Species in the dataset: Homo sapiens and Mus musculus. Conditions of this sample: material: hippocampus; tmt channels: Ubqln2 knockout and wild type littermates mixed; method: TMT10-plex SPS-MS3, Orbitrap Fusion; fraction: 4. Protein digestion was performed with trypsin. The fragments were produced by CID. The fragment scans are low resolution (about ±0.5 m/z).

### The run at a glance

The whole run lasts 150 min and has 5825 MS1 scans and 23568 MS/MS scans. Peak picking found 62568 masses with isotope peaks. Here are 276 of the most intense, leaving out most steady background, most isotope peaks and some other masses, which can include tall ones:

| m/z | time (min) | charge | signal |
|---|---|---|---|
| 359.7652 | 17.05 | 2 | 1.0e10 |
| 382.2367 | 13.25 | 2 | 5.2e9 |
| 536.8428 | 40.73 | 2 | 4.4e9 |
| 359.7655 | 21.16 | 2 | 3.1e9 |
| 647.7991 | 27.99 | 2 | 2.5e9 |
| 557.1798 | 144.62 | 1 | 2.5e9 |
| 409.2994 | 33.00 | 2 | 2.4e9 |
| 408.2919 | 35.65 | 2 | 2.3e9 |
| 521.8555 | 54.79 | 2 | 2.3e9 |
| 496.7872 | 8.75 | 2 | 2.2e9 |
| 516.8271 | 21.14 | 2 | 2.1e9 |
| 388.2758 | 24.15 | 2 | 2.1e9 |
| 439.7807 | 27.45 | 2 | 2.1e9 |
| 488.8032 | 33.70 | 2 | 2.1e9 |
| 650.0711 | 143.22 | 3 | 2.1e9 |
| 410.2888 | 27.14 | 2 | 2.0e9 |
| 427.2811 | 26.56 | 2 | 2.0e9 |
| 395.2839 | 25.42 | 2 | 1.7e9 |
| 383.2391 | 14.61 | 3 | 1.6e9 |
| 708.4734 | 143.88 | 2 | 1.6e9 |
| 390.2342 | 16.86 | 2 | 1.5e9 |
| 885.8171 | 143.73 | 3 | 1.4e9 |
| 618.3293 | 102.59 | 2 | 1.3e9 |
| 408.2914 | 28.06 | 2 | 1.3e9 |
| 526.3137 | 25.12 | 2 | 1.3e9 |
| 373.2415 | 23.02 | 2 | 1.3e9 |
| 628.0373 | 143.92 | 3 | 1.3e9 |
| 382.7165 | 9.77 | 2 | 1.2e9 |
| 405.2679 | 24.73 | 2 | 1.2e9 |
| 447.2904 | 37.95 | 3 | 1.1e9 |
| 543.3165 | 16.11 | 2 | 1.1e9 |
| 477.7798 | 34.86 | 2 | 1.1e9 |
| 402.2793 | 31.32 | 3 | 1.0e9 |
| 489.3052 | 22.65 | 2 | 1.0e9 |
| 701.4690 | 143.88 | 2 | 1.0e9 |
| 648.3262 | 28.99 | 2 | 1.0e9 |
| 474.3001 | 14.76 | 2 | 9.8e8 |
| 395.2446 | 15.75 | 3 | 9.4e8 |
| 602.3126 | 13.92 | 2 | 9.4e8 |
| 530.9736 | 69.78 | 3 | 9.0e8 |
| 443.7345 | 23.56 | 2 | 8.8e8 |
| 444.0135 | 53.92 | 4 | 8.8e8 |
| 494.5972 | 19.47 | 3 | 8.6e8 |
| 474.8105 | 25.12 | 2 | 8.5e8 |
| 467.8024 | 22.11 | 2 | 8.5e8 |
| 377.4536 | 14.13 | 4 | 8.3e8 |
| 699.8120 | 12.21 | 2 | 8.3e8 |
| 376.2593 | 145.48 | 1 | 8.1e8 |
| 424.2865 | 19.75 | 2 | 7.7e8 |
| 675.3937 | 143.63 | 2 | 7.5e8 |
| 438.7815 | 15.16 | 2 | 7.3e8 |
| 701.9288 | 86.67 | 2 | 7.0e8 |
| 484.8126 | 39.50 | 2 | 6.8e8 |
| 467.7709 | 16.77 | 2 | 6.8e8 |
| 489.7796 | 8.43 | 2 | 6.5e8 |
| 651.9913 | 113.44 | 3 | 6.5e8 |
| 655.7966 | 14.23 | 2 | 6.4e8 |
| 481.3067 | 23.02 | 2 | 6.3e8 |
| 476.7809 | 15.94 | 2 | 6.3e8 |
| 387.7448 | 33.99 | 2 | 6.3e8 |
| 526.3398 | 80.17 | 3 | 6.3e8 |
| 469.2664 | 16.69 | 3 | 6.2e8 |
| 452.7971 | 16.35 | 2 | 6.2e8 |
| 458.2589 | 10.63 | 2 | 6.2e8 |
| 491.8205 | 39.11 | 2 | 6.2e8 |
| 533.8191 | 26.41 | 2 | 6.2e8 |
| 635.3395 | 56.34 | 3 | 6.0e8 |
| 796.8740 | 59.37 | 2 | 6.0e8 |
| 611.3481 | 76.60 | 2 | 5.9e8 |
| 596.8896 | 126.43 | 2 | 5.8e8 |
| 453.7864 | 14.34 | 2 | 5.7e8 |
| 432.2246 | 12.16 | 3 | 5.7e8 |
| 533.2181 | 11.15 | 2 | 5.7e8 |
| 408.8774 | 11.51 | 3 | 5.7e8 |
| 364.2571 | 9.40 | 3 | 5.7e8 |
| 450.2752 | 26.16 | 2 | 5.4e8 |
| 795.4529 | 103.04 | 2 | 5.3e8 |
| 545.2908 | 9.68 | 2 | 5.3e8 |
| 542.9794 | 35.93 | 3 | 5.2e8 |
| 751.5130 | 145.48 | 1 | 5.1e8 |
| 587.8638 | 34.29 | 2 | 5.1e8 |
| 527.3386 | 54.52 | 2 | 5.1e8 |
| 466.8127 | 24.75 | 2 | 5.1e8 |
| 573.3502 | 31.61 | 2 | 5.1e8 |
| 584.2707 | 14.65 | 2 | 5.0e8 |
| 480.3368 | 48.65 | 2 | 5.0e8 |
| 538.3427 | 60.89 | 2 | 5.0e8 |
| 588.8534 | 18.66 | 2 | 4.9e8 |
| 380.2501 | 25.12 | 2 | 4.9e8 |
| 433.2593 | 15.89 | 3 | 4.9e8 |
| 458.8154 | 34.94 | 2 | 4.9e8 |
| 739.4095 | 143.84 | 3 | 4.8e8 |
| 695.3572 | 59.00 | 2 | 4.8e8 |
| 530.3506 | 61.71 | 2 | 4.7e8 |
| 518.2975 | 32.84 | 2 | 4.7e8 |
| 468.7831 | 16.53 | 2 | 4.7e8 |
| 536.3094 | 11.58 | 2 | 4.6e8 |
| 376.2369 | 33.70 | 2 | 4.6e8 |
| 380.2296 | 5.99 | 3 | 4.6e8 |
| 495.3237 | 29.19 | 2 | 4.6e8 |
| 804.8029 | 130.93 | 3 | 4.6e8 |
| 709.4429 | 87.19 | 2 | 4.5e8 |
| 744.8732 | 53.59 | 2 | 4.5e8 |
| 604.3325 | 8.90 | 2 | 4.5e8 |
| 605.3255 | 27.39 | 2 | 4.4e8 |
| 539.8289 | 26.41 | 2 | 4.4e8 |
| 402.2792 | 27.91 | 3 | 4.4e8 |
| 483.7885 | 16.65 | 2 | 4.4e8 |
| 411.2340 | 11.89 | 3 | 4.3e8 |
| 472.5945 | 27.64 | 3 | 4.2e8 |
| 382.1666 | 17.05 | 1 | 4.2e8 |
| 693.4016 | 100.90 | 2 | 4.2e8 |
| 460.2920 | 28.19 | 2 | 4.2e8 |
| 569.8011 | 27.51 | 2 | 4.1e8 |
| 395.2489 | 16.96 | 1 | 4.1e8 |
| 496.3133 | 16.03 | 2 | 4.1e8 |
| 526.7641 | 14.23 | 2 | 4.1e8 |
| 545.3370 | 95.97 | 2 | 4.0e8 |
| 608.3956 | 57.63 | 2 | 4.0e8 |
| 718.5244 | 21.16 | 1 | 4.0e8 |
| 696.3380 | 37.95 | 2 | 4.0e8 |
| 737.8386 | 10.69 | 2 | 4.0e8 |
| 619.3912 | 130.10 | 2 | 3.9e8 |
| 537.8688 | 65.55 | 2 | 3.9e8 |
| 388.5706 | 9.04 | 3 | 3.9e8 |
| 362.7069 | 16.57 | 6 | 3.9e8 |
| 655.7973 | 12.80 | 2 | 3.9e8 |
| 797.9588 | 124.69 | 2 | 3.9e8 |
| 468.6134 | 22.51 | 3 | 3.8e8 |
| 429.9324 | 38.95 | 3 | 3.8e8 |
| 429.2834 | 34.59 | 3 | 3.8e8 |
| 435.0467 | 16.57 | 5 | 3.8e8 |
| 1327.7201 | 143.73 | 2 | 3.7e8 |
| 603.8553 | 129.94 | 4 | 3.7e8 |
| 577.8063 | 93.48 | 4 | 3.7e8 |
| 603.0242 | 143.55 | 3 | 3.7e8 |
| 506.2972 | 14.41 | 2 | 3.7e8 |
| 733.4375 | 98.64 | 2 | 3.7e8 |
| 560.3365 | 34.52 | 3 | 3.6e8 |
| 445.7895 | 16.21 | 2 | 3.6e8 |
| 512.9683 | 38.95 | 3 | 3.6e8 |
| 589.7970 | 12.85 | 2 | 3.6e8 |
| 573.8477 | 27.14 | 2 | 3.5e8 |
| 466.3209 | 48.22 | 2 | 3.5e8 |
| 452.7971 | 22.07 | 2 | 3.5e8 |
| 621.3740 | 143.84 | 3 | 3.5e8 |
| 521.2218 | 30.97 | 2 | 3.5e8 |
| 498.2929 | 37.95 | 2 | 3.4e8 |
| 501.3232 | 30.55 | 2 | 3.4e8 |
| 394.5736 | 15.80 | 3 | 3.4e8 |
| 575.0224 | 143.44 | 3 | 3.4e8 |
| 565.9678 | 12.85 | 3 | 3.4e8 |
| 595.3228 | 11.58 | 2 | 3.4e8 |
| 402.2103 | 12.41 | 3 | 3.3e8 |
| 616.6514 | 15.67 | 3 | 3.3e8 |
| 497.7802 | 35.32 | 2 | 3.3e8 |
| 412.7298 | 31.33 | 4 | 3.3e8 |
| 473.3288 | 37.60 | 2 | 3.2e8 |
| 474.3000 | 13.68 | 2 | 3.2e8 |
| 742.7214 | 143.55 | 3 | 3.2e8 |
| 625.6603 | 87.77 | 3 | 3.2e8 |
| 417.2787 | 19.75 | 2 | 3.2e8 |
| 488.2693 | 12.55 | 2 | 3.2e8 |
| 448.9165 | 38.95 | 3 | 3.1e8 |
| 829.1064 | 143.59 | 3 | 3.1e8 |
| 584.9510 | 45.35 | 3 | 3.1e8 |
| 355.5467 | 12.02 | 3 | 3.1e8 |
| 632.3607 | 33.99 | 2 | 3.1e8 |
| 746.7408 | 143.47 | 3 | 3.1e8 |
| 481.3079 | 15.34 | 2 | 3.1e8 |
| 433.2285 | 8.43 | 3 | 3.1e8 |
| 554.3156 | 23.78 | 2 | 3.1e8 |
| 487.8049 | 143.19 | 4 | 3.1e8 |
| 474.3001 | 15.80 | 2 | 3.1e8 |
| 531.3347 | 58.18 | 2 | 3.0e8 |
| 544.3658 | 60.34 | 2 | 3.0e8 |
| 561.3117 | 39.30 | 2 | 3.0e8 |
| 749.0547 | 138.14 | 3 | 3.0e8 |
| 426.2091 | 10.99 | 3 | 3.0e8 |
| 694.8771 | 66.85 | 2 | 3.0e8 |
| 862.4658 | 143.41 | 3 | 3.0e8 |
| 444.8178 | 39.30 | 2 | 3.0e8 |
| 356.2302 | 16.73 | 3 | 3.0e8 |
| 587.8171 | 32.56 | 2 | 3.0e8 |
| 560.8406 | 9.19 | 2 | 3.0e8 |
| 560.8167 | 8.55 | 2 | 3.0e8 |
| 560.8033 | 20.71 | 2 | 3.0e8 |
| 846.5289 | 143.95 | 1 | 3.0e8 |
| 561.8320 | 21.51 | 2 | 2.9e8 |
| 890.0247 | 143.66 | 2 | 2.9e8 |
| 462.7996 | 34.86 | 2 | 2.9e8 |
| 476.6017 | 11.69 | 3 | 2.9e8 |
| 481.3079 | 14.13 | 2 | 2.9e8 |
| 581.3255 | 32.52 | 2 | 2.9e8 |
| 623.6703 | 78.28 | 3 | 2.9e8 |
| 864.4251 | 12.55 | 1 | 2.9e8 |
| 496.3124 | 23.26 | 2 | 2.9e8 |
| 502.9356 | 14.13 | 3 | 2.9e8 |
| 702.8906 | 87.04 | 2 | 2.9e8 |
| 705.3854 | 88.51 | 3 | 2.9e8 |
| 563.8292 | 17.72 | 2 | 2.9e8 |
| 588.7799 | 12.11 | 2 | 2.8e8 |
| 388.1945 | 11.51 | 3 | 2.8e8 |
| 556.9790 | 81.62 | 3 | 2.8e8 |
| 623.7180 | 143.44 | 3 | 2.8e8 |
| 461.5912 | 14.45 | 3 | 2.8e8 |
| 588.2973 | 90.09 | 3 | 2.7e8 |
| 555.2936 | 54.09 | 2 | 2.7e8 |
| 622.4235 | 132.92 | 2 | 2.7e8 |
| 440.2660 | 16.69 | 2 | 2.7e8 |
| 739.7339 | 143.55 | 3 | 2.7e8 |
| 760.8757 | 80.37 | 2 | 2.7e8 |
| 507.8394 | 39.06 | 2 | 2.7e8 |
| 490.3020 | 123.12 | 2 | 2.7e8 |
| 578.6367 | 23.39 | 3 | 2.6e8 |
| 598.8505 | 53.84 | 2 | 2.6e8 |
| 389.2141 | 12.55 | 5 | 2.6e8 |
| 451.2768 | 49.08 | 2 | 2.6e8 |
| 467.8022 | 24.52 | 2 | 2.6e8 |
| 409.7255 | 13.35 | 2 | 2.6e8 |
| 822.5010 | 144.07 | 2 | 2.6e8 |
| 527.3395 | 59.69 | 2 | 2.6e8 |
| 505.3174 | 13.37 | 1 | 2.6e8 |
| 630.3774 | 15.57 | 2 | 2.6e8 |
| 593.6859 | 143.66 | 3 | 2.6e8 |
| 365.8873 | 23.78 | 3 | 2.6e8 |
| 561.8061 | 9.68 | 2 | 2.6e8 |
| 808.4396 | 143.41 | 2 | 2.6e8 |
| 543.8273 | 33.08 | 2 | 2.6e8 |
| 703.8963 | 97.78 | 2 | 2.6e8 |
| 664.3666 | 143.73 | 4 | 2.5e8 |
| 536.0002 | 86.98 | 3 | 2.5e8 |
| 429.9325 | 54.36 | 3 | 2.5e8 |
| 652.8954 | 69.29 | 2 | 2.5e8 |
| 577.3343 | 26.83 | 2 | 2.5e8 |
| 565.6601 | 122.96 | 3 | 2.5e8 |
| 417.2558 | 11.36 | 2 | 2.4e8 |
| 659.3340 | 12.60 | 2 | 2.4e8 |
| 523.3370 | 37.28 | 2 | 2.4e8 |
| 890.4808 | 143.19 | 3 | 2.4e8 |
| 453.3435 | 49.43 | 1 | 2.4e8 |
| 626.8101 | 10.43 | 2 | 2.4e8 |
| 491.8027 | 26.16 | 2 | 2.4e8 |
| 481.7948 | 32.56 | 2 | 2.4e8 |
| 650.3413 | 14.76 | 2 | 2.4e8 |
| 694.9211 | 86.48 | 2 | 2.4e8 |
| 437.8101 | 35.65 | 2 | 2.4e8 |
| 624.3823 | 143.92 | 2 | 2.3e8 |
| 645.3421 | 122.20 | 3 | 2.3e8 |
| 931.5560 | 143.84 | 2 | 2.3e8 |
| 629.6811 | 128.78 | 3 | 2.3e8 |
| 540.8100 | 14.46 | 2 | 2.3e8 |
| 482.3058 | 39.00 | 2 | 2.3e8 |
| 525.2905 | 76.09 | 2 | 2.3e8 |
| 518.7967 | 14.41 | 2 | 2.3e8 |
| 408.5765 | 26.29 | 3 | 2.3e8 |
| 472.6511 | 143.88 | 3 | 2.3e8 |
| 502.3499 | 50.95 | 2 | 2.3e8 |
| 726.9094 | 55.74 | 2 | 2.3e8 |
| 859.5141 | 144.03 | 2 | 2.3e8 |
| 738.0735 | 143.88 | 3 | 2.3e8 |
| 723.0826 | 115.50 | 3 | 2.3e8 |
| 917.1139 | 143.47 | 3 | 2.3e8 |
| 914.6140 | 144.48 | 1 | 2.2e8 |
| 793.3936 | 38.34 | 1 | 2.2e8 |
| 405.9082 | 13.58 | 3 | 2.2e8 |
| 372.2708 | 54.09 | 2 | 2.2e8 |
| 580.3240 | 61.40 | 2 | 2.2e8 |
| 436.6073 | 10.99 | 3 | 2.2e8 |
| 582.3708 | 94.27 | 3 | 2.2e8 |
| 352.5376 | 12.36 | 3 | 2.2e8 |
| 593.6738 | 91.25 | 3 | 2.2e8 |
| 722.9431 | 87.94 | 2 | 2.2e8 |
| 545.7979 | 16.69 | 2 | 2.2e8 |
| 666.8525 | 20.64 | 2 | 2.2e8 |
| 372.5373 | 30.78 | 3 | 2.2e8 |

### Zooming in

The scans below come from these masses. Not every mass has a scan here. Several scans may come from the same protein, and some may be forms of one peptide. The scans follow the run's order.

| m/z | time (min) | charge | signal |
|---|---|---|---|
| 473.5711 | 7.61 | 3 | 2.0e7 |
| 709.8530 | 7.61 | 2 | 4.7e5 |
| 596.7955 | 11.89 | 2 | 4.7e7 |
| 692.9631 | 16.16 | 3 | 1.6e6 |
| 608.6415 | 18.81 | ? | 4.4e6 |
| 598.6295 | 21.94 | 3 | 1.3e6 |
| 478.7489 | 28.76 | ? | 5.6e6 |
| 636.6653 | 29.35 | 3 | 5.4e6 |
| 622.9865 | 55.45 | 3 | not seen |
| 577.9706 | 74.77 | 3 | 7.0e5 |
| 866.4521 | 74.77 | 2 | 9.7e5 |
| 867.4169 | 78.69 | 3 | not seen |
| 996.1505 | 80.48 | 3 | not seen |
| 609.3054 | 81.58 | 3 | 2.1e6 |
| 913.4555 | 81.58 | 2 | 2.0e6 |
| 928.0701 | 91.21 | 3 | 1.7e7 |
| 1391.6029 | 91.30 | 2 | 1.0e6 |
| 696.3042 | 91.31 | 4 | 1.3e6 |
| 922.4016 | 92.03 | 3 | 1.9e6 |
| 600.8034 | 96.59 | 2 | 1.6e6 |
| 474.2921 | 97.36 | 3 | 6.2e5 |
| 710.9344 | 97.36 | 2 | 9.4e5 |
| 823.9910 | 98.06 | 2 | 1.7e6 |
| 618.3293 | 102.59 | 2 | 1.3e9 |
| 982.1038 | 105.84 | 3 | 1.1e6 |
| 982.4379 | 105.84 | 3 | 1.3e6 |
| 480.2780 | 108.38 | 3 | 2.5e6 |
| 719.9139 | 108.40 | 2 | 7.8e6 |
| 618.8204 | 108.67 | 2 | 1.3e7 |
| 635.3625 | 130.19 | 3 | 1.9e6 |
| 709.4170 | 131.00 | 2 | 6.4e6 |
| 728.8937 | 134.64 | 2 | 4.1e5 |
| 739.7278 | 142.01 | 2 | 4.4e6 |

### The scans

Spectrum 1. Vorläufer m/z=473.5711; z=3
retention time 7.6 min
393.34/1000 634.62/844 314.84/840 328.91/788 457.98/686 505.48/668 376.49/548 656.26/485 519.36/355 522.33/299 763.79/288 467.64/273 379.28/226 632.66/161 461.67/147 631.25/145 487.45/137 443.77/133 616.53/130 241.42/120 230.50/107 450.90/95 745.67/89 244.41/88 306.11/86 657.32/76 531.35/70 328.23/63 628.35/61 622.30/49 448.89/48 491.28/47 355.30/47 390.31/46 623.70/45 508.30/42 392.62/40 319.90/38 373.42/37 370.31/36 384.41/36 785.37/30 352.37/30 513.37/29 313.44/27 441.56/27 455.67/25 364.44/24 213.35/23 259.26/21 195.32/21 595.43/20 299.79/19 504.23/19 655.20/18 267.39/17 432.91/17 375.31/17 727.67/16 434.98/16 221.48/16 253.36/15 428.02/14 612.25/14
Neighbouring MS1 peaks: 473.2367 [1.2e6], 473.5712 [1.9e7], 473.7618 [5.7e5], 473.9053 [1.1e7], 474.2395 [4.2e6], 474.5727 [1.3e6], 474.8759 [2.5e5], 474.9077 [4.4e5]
Explained peaks: 328.91: b3++ | 376.49: y1 | 390.31: b1 | 393.34: b4++ | 450.90: y5++ | 457.98: b5++ | 487.45: y2-H2O | 505.48: y2 | 519.36: b2 | 522.33: b6++ | 616.53: y3-H2O | 634.62: y3 | 656.26: b3 | 657.32: b3 iso1 | 763.79: y4 | 785.37: b4
Ranked matches:
#1 [+229.1629]-C[+57.0215]EHEEEK[+229.1629] (prob. 99%)

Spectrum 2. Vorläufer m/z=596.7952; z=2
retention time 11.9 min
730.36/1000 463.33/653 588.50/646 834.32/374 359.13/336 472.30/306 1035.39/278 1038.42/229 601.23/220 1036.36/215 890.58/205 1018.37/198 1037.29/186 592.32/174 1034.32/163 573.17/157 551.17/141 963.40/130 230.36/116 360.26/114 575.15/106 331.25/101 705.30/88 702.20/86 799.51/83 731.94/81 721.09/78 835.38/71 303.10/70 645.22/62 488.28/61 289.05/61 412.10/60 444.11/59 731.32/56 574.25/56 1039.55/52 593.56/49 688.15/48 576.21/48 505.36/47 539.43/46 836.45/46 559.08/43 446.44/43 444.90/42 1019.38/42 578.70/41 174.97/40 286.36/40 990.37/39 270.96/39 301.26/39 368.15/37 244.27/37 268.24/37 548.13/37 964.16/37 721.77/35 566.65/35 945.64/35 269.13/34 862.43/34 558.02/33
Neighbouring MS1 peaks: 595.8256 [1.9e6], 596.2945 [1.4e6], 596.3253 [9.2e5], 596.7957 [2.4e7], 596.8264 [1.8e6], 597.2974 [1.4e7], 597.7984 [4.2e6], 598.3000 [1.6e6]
Explained peaks: 174.97: y1 | 303.10: y2 | 331.25: a1 | 359.13: b1 | 360.26: b1 iso1 | 463.33: y3 | 472.30: b2 | 573.17: a3 | 575.15: y4-NH3 | 576.21: y4-NH3 iso1 | 592.32: y4 | 601.23: b3 | 730.36: b4 | 731.32: b4 iso1 | 834.32: y6 | 835.38: y6 iso1 | 862.43: a5 | 890.58: b5 | 1018.37: b6 | 1019.38: b6 iso1
Ranked matches:
#1 [+229.1629]-ELEEC[+57.0215]QR (prob. 99%)

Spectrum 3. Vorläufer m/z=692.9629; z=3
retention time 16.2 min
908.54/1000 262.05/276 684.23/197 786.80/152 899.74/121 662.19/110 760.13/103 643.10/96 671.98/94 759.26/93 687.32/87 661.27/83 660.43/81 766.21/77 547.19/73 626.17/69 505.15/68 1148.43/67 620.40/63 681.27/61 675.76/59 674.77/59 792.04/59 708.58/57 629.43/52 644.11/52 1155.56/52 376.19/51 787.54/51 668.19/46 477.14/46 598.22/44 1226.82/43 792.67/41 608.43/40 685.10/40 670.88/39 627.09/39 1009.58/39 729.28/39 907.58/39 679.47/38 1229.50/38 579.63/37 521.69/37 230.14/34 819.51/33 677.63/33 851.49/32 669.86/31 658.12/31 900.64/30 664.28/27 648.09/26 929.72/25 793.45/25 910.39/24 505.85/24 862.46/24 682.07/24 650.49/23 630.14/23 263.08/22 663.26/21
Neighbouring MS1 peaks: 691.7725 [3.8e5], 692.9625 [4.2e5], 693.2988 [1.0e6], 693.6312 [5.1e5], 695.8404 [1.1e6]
Explained peaks: 262.05: y2 | 505.15: y4 | 547.19: b3 | 579.63: y10++ | 643.10: b10++ | 662.19: b4 | 663.26: b4 iso1 | 671.98: b11++ | 687.32: prec-H2O+++ | 729.28: b12++ | 786.80: b13++ | 862.46: b6 | 899.74: b15-NH3++ or b15-H2O++ | 908.54: b15++ | 1148.43: b9
Ranked matches:
#1 [+229.1629]-MADDVTGNDHGDDQDSR (prob. 99%)

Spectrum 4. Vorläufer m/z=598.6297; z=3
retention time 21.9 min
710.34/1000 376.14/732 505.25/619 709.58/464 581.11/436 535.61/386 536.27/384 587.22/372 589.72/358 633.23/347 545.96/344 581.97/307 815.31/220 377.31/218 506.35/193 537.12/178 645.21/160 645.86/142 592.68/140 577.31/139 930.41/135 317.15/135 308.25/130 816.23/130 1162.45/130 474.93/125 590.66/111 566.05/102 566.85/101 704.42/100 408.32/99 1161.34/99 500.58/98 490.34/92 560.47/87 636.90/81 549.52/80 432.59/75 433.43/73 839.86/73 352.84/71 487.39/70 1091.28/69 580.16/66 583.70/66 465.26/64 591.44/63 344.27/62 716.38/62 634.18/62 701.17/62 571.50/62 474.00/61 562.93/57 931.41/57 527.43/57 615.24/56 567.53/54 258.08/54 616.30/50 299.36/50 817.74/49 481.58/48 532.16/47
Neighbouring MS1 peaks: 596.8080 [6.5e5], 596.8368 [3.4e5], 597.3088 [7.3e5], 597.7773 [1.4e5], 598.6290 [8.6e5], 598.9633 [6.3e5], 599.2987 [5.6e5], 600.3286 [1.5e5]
Explained peaks: 317.15: y3++ | 352.84: y4++ | 376.14: y1 | 377.31: y1 iso1 | 408.32: b5++ | 432.59: y5++ | 490.34: y6++ | 505.25: y2 | 506.35: y2 iso1 | 545.96: b7++ | 581.11: b8++ | 592.68: prec-H2O+++ | 615.24: y3-H2O | 633.23: y3 | 634.18: y3 iso1 | 645.21: b9++ | 704.42: y4 | 709.58: b10++ | 716.38: b4 | 815.31: b5 | 816.23: b5 iso1 | 930.41: b6 | 931.41: b6 iso1 | 1161.34: b8
Ranked matches:
#1 [+229.1629]-QNEDVDC[+57.0215]AQEK[+229.1629] (prob. 98%)

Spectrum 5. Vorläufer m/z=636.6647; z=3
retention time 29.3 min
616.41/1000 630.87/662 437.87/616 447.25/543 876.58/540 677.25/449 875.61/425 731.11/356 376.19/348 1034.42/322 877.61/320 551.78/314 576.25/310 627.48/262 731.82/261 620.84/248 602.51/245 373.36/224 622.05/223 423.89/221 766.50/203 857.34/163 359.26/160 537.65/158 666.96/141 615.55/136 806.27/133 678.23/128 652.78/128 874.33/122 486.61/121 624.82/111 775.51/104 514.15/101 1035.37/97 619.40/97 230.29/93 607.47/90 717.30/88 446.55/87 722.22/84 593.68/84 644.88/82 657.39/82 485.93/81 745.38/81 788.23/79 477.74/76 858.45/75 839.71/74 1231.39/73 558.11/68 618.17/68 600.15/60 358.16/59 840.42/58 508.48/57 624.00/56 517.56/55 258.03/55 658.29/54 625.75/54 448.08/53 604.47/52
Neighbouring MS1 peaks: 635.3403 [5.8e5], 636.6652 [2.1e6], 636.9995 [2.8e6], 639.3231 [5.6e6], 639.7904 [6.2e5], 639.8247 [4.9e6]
Explained peaks: 258.03: b2++ | 358.16: y1-H2O | 359.26: b1 or y1-NH3 | 373.36: b4++ | 376.19: y1 | 437.87: b5++ | 447.25: y2 | 448.08: y2 iso1 | 486.61: b6++ | 551.78: b7++ | 576.25: y3 | 616.41: b8++ | 630.87: prec-H2O+++ | 666.96: b9++ | 677.25: y4 | 678.23: y4 iso1 | 717.30: a4 | 722.22: b10-H2O++ | 731.11: b10++ | 745.38: b4 | 766.50: y11-H2O++ or b11++ | 775.51: y11++ | 806.27: y5 | 857.34: b5-NH3 | 858.45: b5-NH3 iso1 | 874.33: b5 | 1034.42: y7 | 1035.37: y7 iso1 | 1231.39: b8
Ranked matches:
#1 [+229.1629]-ERTEEPMETEAK[+229.1629] (prob. 99%)

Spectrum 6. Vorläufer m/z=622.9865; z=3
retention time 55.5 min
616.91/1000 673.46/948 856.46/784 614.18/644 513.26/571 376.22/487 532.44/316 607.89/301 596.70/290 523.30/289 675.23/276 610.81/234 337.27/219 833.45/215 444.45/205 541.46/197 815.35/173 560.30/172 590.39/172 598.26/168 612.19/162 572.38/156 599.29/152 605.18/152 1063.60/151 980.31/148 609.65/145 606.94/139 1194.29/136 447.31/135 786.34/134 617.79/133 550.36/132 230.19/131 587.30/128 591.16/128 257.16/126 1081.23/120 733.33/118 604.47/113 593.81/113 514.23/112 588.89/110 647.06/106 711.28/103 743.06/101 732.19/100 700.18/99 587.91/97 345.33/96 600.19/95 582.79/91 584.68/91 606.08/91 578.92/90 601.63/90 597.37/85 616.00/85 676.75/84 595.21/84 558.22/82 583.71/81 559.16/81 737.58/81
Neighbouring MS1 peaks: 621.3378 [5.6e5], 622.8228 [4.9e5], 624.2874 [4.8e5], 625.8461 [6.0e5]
Explained peaks: 337.27: y3++ | 376.22: y1 | 444.45: y5++ | 513.26: y2 | 514.23: y2 iso1 | 532.44: b8-H2O++ or a3 | 541.46: b8++ | 560.30: b3 | 596.70: y8++ | 616.91: prec-H2O+++ | 673.46: y3 | 675.23: b4 | 732.19: b5 | 786.34: y4 | 833.45: b6 | 980.31: b7
Ranked matches:
#1 [+229.1629]-SNEDGTFTIC[+57.0215]HK[+229.1629] (prob. 99%)

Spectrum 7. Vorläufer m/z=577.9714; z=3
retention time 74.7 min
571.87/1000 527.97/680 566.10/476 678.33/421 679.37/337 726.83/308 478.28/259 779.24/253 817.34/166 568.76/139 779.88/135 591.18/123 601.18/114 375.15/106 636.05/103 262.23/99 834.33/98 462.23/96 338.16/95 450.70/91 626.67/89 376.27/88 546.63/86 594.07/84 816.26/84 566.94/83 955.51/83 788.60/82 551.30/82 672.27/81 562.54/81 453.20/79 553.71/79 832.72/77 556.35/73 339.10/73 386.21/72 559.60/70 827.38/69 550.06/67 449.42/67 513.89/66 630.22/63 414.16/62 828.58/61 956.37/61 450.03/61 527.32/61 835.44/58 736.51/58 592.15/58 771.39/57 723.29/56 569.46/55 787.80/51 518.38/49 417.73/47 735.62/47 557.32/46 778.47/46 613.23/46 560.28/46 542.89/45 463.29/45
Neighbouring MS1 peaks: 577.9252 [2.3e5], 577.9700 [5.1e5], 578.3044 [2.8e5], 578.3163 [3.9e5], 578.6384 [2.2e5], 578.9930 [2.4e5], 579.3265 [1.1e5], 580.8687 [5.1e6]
Explained peaks: 262.23: y2 | 375.15: y3 | 417.73: y8++ | 453.20: y9++ | 462.23: y4 | 478.28: b7++ | 527.97: b8++ | 566.10: y11++ | 591.18: y5 | 592.15: y5 iso1 | 601.18: b3 | 636.05: b10++ | 678.33: y6 | 726.83: b12-H2O++ | 779.24: b13++ | 817.34: y8-NH3 | 827.38: b5 | 834.33: y8 | 835.44: y8 iso1 | 955.51: b7 | 956.37: b7 iso1
Ranked matches:
#1 [+229.1629]-ELEPEAGVSESISR (prob. 99%)

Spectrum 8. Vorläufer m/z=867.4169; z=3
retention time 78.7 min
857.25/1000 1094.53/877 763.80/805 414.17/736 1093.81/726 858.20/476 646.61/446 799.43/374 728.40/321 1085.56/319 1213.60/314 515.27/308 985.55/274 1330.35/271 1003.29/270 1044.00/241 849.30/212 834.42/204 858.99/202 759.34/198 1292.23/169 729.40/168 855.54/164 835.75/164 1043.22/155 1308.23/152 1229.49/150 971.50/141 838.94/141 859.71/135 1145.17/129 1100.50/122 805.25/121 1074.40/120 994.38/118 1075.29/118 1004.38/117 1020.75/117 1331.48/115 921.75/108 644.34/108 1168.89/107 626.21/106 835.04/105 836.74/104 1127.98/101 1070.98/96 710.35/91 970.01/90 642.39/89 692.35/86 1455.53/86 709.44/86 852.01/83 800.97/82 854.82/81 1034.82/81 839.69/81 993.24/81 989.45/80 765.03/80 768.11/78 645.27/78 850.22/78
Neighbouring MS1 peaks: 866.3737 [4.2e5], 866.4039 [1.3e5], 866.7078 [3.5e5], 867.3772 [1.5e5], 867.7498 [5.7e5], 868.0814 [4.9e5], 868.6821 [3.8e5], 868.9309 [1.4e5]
Explained peaks: 414.17: y4 | 515.27: y5 | 626.21: y6-H2O | 642.39: b4 | 644.34: y6 | 728.40: b11++ | 759.34: y7 | 763.80: b12++ | 799.43: b13++ | 854.82: b14-H2O++ | 857.25: b6 | 858.20: b6 iso1 | 921.75: b15++ | 970.01: b16-H2O++ | 1003.29: y9 | 1004.38: y9 iso1 | 1074.40: y10 | 1093.81: b18++ | 1213.60: b21++ | 1455.53: b11
Ranked matches:
#1 [+229.1629]-GPEESQPPQLYAAEDDETPAAR (prob. 99%)

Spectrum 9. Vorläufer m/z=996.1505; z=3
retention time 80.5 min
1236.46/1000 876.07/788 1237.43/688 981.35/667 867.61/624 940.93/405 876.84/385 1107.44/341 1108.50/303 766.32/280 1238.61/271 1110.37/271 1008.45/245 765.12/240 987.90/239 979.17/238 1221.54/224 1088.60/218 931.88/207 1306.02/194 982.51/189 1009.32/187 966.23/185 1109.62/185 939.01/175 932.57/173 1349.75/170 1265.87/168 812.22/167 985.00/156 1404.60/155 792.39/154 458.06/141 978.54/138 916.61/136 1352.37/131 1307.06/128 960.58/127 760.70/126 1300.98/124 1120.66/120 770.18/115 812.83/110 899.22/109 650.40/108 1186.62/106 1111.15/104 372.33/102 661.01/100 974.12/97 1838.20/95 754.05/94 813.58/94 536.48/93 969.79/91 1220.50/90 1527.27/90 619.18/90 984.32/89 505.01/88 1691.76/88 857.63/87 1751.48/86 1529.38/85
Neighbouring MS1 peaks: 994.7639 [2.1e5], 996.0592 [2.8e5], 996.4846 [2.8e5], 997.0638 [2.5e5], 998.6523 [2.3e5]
Explained peaks: 458.06: b2 | 650.40: y3 | 765.12: y4 | 812.22: b5 | 876.07: y13++ | 939.01: b15++ | 981.35: y6 | 982.51: y6 iso1 | 1008.45: b7 | 1009.32: b7 iso1 | 1107.44: b8 | 1108.50: b8 iso1 | 1110.37: y7 | 1220.50: y8-H2O | 1236.46: b9 | 1237.43: b9 iso1 | 1306.02: b21++ | 1352.37: y9 | 1404.60: b11
Ranked matches:
#1 [+229.1629]-VEPQEPVVEPATENQESEN[+0.9840]NC[+57.0215]K[+229.1629] (prob. 90%)
#2 [+229.1629]-VEPQEPVVEPATENQESENN[+0.9840]C[+57.0215]K[+229.1629] (prob. 5%)

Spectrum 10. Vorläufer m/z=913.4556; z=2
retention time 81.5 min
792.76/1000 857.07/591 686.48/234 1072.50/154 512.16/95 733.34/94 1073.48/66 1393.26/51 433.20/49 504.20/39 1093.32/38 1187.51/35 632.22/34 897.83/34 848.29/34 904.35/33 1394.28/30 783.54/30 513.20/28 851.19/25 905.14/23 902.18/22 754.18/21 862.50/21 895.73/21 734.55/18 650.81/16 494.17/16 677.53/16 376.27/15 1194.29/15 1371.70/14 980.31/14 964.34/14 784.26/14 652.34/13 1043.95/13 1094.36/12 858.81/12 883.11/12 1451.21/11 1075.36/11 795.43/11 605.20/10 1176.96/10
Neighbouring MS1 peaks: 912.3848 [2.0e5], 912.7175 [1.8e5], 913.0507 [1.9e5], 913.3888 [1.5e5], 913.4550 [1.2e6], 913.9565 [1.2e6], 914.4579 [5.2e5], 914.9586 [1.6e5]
Explained peaks: 433.20: y2 | 504.20: y3 | 632.22: y4 | 686.48: y11++ | 733.34: y5 | 754.18: b7 | 792.76: y13++ | 851.19: b8 | 857.07: y14++ | 862.50: y6 | 904.35: prec-H2O++ | 964.34: b9 | 1072.50: y8 | 1073.48: y8 iso1 | 1075.36: b10-H2O | 1093.32: b10 | 1094.36: b10 iso1 | 1187.51: y9
Ranked matches:
#1 [+42.0106]-AEPDPSDPLETQAGK[+229.1629] (prob. 99%)

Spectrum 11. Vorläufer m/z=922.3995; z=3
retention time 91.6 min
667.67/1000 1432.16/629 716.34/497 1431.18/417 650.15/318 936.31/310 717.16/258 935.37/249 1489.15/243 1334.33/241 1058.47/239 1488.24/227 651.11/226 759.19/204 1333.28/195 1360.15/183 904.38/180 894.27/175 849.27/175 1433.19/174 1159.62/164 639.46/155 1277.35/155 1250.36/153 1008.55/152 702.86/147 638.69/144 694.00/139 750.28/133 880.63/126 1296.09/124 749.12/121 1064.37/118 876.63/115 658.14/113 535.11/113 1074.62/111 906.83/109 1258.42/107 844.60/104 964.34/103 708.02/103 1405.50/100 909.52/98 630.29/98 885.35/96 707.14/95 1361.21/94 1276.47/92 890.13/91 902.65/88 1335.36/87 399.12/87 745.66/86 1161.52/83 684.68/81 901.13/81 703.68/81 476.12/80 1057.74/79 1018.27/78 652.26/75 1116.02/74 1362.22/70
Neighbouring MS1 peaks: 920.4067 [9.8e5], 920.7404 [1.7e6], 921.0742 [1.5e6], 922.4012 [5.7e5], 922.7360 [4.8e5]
Explained peaks: 476.12: b2 | 535.11: y4 | 638.69: y11++ | 650.15: y5 | 667.67: y12++ | 702.86: y13++ | 716.34: b12++ | 745.66: b13++ | 749.12: y6 | 844.60: y16++ | 849.27: b5 | 901.13: y18++ | 906.83: b16-H2O++ | 935.37: y8 | 936.31: a6 | 964.34: b6 | 1058.47: b19++ | 1064.37: y9 | 1116.02: b20++ | 1159.62: b21++ | 1250.36: b10 | 1258.42: y11-H2O | 1276.47: y11 | 1296.09: b23++ | 1333.28: y12 | 1432.16: b12 | 1433.19: b12 iso1
Ranked matches:
#1 [+229.1629]-FVDEEDGGDGQ[-17.0265]AGPDEGEVDSC[+57.0215]LR (prob. 70%)

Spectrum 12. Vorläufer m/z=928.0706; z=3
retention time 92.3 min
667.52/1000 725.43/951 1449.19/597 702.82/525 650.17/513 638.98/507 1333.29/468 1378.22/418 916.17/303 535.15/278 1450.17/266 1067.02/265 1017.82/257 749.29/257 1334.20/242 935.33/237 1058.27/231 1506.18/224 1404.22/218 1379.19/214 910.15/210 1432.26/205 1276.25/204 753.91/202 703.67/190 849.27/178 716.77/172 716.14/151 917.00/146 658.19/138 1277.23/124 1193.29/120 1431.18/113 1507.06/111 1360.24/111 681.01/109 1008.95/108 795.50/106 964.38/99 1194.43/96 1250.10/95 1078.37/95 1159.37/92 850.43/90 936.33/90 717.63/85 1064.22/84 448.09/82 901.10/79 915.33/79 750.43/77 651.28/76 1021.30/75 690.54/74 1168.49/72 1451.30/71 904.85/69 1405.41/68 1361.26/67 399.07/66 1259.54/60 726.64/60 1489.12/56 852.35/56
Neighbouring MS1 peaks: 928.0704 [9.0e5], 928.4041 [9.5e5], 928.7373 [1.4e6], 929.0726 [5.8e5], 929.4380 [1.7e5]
Explained peaks: 448.09: y3 or a2 | 535.15: y4 | 638.98: y11++ | 650.17: y5 | 651.28: y5 iso1 | 658.19: y12-H2O++ | 667.52: y12++ | 702.82: y13++ | 716.14: b12-H2O++ | 725.43: b12++ | 749.29: y6 | 750.43: y6 iso1 | 753.91: b13++ | 795.50: y15++ | 849.27: b5 | 850.43: b5 iso1 | 910.15: y18++ | 915.33: b16-H2O++ | 935.33: y8 | 936.33: y8 iso1 | 964.38: b6 | 1021.30: b7 | 1064.22: y9 | 1067.02: b19++ | 1078.37: b8 | 1193.29: b9 | 1194.43: b9 iso1 | 1250.10: b10 | 1276.25: y11 | 1277.23: y11 iso1 | 1333.29: y12 | 1334.20: y12 iso1 | 1360.24: b11-H2O | 1378.22: b11 | 1379.19: b11 iso1 | 1404.22: y13 | 1405.41: y13 iso1 | 1449.19: b12 | 1450.17: b12 iso1
Ranked matches:
#1 [+229.1629]-FVDEEDGGDGQAGPDEGEVDSC[+57.0215]LR (prob. 99%)

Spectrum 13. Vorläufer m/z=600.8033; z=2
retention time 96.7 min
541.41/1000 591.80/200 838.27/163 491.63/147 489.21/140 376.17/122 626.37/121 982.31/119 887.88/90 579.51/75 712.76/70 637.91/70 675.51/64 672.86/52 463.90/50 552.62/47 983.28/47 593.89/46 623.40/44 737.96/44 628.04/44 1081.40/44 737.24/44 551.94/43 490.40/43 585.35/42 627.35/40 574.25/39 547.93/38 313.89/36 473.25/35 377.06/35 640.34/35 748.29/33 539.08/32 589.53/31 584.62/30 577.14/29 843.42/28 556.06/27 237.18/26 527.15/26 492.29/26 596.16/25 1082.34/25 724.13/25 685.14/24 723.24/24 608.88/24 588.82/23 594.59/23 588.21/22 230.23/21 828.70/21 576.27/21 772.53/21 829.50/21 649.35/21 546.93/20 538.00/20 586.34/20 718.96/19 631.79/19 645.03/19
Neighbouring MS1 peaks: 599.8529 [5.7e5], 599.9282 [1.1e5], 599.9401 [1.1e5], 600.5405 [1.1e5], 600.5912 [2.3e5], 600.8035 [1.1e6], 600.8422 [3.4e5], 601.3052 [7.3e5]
Explained peaks: no ion series assigned
Ranked matches: unknown

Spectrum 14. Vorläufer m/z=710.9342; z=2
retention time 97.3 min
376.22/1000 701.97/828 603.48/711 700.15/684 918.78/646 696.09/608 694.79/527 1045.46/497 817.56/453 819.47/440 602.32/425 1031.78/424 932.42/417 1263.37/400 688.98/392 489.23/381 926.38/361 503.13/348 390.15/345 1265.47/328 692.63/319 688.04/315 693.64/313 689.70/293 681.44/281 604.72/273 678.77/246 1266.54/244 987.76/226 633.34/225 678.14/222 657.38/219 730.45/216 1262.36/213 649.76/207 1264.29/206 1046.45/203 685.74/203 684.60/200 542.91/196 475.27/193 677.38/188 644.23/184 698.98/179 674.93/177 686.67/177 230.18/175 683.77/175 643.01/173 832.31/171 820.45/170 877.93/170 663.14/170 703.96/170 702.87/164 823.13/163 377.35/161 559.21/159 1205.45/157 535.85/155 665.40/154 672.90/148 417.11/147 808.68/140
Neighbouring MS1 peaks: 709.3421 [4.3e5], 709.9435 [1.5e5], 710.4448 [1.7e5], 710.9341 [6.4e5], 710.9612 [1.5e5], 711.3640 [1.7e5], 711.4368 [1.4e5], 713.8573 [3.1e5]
Explained peaks: 376.22: y1 | 377.35: y1 iso1 | 390.15: b1 | 475.27: a2 | 489.23: y2 | 503.13: b2 | 602.32: y3 | 701.97: prec-H2O++ | 730.45: y4 | 817.56: y5 | 819.47: b5 | 820.45: b5 iso1 | 918.78: y6 | 932.42: b6 | 1031.78: y7 | 1045.46: b7 | 1046.45: b7 iso1
Ranked matches:
#1 [+229.1629]-C[+57.0215]ITSQLIK[+229.1629] (prob. 99%)

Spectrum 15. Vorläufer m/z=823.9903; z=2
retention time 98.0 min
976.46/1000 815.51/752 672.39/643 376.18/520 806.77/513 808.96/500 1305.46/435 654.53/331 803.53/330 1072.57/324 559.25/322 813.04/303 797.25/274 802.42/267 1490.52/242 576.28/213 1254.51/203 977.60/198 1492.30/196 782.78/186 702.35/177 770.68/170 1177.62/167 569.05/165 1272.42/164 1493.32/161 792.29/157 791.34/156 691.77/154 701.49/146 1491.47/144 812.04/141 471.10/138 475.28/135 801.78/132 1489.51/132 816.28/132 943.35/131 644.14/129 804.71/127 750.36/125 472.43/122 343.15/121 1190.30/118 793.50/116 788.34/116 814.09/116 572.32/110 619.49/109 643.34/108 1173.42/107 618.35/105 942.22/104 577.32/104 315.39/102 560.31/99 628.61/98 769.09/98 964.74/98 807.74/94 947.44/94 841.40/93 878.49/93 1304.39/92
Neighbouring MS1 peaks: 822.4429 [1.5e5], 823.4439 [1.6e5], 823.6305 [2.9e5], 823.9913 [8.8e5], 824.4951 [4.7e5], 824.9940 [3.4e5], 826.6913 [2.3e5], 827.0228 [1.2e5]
Explained peaks: 315.39: a1 | 343.15: b1 | 376.18: y1 | 471.10: b2 | 475.28: y2 | 572.32: b3 | 576.28: y3 | 577.32: y3 iso1 | 701.49: b4
Ranked matches:
#1 [+229.1629]-IQTELQETVK[+229.1629] (prob. 99%)

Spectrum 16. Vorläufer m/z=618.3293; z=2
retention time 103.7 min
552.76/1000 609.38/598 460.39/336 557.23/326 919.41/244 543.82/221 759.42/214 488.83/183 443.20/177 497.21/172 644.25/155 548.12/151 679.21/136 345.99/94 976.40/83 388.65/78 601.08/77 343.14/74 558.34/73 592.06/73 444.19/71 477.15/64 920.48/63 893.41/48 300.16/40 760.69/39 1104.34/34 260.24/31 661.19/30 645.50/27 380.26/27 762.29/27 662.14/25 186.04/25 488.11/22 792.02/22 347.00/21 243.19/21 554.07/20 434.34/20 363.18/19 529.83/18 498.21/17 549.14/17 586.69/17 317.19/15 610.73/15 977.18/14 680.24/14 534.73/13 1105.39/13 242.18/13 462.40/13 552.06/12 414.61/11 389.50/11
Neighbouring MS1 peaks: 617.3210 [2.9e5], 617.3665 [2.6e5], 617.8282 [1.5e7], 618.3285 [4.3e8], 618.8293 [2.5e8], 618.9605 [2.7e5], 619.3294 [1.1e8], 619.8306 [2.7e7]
Explained peaks: 260.24: y2 | 300.16: y3-NH3 | 343.14: b1 | 444.19: b2 | 477.15: y4 | 557.23: b3 | 558.34: b3 iso1 | 592.06: y5 | 609.38: prec-H2O++ | 644.25: b4 | 661.19: y6-H2O | 679.21: y6 | 680.24: y6 iso1 | 759.42: b5 | 893.41: y8 | 919.41: b6 | 920.48: b6 iso1 | 976.40: b7 | 1104.34: b8 | 1105.39: b8 iso1
Ranked matches:
#1 [+229.1629]-ITISDC[+57.0215]GQL (prob. 99%)

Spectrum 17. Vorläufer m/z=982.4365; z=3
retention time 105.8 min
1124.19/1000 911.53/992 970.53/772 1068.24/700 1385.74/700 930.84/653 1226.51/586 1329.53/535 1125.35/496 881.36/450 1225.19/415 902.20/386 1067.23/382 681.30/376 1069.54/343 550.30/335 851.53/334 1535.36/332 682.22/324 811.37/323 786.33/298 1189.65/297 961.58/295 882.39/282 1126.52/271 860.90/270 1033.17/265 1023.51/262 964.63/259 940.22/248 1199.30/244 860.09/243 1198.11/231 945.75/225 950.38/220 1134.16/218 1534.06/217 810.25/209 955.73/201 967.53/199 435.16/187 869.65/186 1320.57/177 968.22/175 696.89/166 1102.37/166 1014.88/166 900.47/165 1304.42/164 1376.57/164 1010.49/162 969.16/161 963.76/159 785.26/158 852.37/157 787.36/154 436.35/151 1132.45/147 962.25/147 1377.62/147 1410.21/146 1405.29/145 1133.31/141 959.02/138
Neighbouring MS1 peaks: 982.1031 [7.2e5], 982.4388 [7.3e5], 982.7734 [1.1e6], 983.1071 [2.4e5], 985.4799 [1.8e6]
Explained peaks: 435.16: y3 | 550.30: y4 | 681.30: y5 | 696.89: y14-H2O++ | 785.26: b5 | 810.25: y6 | 851.53: b15-H2O++ | 881.36: y7 | 900.47: b6 | 959.02: b18-H2O++ | 968.22: b18++ | 1010.49: y8 | 1067.23: y9 | 1068.24: b20++ | 1102.37: b8 | 1132.45: b21++ | 1198.11: b22++ | 1304.42: b10 | 1329.53: b24++ | 1376.57: b25-H2O++ | 1385.74: b25++
Ranked matches:
#1 [+229.1629]-VQEAQDSDSDTEGGATGGEAEMDFLR at M+1 (prob. 98%)

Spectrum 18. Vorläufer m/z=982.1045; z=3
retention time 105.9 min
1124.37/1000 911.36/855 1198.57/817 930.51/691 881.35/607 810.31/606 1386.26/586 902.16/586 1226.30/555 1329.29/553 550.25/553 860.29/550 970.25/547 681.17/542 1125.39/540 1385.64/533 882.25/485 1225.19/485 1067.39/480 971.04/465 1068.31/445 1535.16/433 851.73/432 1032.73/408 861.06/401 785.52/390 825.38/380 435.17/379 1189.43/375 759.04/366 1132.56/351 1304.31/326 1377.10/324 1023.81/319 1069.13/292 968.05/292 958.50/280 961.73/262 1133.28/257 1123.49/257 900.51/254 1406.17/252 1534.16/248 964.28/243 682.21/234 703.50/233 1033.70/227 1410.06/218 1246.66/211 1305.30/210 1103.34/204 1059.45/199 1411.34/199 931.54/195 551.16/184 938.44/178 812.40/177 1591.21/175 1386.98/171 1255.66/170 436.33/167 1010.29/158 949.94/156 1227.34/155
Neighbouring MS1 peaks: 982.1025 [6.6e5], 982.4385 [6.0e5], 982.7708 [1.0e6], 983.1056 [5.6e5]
Explained peaks: 435.17: y3 | 550.25: y4 | 551.16: y4 iso1 | 681.17: y5 | 682.21: y5 iso1 | 810.31: y6 | 860.29: b15++ | 881.35: y7 | 900.51: b6 | 911.36: b16++ | 930.51: b17-H2O++ | 968.05: b18++ | 1010.29: y8 | 1032.73: b19++ | 1067.39: y9 | 1123.49: b21-H2O++ | 1124.37: y10 | 1125.39: y10 iso1 | 1132.56: b21++ | 1189.43: b9 | 1246.66: b23-H2O++ | 1255.66: b23++ | 1329.29: b24++ | 1385.64: b25++
Ranked matches:
#1 [+229.1629]-VQEAQDSDSDTEGGATGGEAEMDFLR (prob. 99%)

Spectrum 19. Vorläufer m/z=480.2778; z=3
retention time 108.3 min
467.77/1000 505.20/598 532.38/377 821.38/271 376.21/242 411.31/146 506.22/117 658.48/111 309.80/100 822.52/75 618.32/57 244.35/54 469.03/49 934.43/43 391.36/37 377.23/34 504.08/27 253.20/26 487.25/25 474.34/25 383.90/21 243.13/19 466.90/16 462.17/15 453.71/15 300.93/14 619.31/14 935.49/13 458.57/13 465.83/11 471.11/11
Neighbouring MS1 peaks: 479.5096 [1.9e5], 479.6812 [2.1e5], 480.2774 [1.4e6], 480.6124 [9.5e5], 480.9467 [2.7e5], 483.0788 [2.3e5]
Explained peaks: 253.20: y2++ | 309.80: y3++ | 376.21: y1 | 377.23: y1 iso1 | 391.36: y4++ | 411.31: b5++ | 467.77: b6++ | 474.34: prec-H2O+++ | 487.25: y2-H2O | 505.20: y2 | 506.22: y2 iso1 | 532.38: b7++ | 618.32: y3 | 619.31: y3 iso1 | 658.48: b4 | 821.38: b5 | 822.52: b5 iso1 | 934.43: b6 | 935.49: b6 iso1
Ranked matches:
#1 [+229.1629]-GLEEYLEK[+229.1629] (prob. 99%)

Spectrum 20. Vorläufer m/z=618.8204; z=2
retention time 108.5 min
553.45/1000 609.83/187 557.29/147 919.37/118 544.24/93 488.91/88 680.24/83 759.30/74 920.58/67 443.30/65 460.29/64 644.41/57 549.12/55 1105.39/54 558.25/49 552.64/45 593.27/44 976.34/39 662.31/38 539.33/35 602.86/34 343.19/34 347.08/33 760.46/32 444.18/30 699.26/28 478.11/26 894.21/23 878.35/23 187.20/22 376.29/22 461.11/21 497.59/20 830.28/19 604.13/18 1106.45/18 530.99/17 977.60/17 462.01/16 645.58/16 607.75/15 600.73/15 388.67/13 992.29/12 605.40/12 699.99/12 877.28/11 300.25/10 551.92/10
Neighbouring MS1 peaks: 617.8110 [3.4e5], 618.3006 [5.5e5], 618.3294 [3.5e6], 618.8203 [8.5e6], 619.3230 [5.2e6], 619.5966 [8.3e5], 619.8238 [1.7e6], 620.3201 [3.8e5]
Against scan 16, the neutral mass is about 0.98 Da heavier. Recurring here: that scan's b1, b3, b4, b5, b6 and b7.
Explained peaks: 343.19: b1 | 478.11: y4 | 539.33: b3-H2O | 557.29: b3 | 558.25: b3 iso1 | 593.27: y5 | 609.83: prec-H2O++ | 644.41: b4 | 645.58: b4 iso1 | 662.31: y6-H2O | 680.24: y6 | 759.30: b5 | 760.46: b5 iso1 | 894.21: y8 | 919.37: b6 | 976.34: b7 | 1105.39: b8 | 1106.45: b8 iso1
Ranked matches:
#1 [+229.1629]-ITISDC[+57.0215]GQ[+0.9840]L (prob. 98%)

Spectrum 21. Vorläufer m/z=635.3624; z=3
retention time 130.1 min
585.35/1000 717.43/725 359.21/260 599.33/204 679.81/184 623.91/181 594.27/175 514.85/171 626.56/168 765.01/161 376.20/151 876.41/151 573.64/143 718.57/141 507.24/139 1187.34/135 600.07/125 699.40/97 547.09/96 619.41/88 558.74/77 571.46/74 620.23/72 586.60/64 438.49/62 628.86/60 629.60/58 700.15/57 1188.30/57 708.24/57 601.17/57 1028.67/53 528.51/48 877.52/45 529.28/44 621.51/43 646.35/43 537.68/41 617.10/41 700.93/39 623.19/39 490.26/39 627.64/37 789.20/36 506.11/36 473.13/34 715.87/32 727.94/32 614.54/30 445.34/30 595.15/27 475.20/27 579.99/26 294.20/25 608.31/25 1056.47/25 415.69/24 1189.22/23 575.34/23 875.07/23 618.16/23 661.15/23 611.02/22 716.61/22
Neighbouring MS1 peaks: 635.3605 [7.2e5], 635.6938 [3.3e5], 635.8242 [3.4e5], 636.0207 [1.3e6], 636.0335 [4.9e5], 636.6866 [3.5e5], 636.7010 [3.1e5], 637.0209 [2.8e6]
Explained peaks: 359.21: y1-NH3 or y4++ | 376.20: y1 | 415.69: y5++ | 445.34: b2 | 490.26: y2-NH3 | 507.24: y2 | 514.85: y7++ | 537.68: b8++ | 585.35: b9-H2O++ | 594.27: b9++ | 599.33: b4 | 699.40: y4-H2O or b11++ | 717.43: y4 | 718.57: y4 iso1 | 765.01: b12++ | 876.41: b6 | 877.52: b6 iso1 | 1028.67: y7 | 1056.47: b8-H2O
Ranked matches:
#1 [+229.1629]-SQPGNYPTLPLMK[+229.1629] (prob. 99%)

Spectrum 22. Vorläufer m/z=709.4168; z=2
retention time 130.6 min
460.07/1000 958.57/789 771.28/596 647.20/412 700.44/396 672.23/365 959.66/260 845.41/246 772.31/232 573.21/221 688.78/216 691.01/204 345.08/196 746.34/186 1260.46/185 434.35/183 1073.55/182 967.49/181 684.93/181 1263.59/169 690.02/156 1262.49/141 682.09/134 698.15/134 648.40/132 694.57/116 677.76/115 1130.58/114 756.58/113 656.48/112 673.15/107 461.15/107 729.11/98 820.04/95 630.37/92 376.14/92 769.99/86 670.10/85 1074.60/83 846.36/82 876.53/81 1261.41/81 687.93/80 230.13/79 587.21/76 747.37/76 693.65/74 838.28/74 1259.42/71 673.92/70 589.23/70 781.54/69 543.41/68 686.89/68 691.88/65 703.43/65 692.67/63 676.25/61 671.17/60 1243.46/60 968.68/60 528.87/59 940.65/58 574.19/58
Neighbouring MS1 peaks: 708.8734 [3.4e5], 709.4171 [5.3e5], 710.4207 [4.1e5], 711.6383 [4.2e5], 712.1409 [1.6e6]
Explained peaks: 345.08: b1 | 460.07: b2 | 461.15: b2 iso1 | 573.21: b3 | 574.19: b3 iso1 | 647.20: y5 | 648.40: y5 iso1 | 672.23: b4 | 673.15: b4 iso1 | 700.44: prec-H2O++ | 746.34: y6 | 747.37: y6 iso1 | 771.28: b5 | 772.31: b5 iso1 | 845.41: y7 | 846.36: y7 iso1 | 958.57: y8 | 959.66: y8 iso1 | 967.49: b7 | 968.68: b7 iso1 | 1073.55: y9 | 1074.60: y9 iso1 | 1130.58: b8
Ranked matches:
#1 [+229.1629]-DDIVVPVYLR (prob. 99%)

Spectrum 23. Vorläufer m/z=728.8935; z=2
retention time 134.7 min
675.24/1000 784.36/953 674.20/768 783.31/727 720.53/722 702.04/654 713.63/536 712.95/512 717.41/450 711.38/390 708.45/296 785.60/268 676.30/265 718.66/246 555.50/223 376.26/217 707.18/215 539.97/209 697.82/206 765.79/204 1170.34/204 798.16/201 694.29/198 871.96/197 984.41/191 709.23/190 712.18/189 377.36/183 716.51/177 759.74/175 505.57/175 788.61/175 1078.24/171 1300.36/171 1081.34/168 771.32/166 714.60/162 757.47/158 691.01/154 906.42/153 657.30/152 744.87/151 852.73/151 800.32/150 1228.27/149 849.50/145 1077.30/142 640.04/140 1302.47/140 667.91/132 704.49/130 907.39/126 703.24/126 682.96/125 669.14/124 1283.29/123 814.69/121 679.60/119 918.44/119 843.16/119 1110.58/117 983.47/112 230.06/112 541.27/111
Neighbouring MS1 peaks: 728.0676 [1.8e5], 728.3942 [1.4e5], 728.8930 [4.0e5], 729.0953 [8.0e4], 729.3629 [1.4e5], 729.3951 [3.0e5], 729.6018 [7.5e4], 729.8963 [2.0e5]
Explained peaks: 539.97: b2 | 657.30: y5-NH3 | 674.20: y5 | 771.32: y6-H2O | 783.31: b4 | 983.47: b6
Ranked matches:
#1 [+229.1629]-FYQDSLWLR (prob. 90%)

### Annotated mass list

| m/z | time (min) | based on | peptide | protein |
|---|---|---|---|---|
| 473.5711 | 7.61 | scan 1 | [+229.1629]-C[+57.0215]EHEEEK[+229.1629] | Rab3gap1 |
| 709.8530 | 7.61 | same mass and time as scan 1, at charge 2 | [+229.1629]-C[+57.0215]EHEEEK[+229.1629] | Rab3gap1 |
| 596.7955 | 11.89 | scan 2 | [+229.1629]-ELEEC[+57.0215]QR | Stub1 |
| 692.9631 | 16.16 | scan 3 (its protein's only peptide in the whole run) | [+229.1629]-MADDVTGNDHGDDQDSR | Nlgn4l (rests on one peptide) |
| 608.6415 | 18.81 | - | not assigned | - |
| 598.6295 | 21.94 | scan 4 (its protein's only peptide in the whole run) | [+229.1629]-QNEDVDC[+57.0215]AQEK[+229.1629] | Cnot8 (rests on one peptide) |
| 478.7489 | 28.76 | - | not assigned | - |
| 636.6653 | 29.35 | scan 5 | [+229.1629]-ERTEEPMETEAK[+229.1629] | Chd4 |
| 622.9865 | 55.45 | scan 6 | [+229.1629]-SNEDGTFTIC[+57.0215]HK[+229.1629] | Cpne5 (or a close relative) |
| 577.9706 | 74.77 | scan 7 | [+229.1629]-ELEPEAGVSESISR | Sash1 |
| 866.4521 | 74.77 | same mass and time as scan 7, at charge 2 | [+229.1629]-ELEPEAGVSESISR | Sash1 |
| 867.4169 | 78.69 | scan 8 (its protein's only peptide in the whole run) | [+229.1629]-GPEESQPPQLYAAEDDETPAAR | Exosc6 (rests on one peptide) |
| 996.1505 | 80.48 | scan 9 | [+229.1629]-VEPQEPVVEPATENQESEN[+0.9840]NC[+57.0215]K[+229.1629] (site uncertain) | Prrc2c |
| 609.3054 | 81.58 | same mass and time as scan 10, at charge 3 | [+42.0106]-AEPDPSDPLETQAGK[+229.1629] | Sirt2 |
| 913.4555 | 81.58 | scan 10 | [+42.0106]-AEPDPSDPLETQAGK[+229.1629] | Sirt2 |
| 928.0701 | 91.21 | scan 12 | [+229.1629]-FVDEEDGGDGQAGPDEGEVDSC[+57.0215]LR | Arpc5 |
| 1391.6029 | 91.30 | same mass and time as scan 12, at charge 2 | [+229.1629]-FVDEEDGGDGQAGPDEGEVDSC[+57.0215]LR | Arpc5 |
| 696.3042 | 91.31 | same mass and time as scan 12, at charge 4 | [+229.1629]-FVDEEDGGDGQAGPDEGEVDSC[+57.0215]LR | Arpc5 |
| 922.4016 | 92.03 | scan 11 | [+229.1629]-FVDEEDGGDGQ[-17.0265]AGPDEGEVDSC[+57.0215]LR (uncertain) | Arpc5, if the peptide is right |
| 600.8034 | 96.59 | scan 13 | not assigned | - |
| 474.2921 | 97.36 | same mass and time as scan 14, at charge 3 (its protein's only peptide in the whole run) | [+229.1629]-C[+57.0215]ITSQLIK[+229.1629] | Prox1 (rests on one peptide) |
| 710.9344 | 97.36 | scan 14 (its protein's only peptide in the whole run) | [+229.1629]-C[+57.0215]ITSQLIK[+229.1629] | Prox1 (rests on one peptide) |
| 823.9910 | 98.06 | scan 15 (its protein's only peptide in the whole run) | [+229.1629]-IQTELQETVK[+229.1629] | Fchsd2 (rests on one peptide) |
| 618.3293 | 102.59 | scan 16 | [+229.1629]-ITISDC[+57.0215]GQL | Ppia |
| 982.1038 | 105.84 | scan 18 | [+229.1629]-VQEAQDSDSDTEGGATGGEAEMDFLR | Sirt2 |
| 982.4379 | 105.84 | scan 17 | [+229.1629]-VQEAQDSDSDTEGGATGGEAEMDFLR at M+1 | Sirt2 |
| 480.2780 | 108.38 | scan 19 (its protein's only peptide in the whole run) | [+229.1629]-GLEEYLEK[+229.1629] | Snx27 (rests on one peptide) |
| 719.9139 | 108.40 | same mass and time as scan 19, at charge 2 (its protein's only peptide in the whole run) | [+229.1629]-GLEEYLEK[+229.1629] | Snx27 (rests on one peptide) |
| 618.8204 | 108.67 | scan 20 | [+229.1629]-ITISDC[+57.0215]GQ[+0.9840]L | Ppia |
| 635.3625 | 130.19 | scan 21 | [+229.1629]-SQPGNYPTLPLMK[+229.1629] | Sash1 |
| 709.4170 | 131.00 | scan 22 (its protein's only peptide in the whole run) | [+229.1629]-DDIVVPVYLR | Usp11 (rests on one peptide) |
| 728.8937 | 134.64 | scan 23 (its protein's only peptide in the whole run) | [+229.1629]-FYQDSLWLR | Tmem138 (rests on one peptide) |
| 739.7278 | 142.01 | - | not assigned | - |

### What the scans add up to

- Scans 7 and 21: 2 peptides of SAM and SH3 domain-containing protein 1 (Sash1, P59808). These scans cover residues 23-36 and 754-766 of its 1230 residues.
- Scans 10, 17 and 18: 2 peptides of NAD-dependent protein deacetylase sirtuin-2 (Sirt2, Q8VDQ8). These scans cover residues 2-42 of its 389 residues.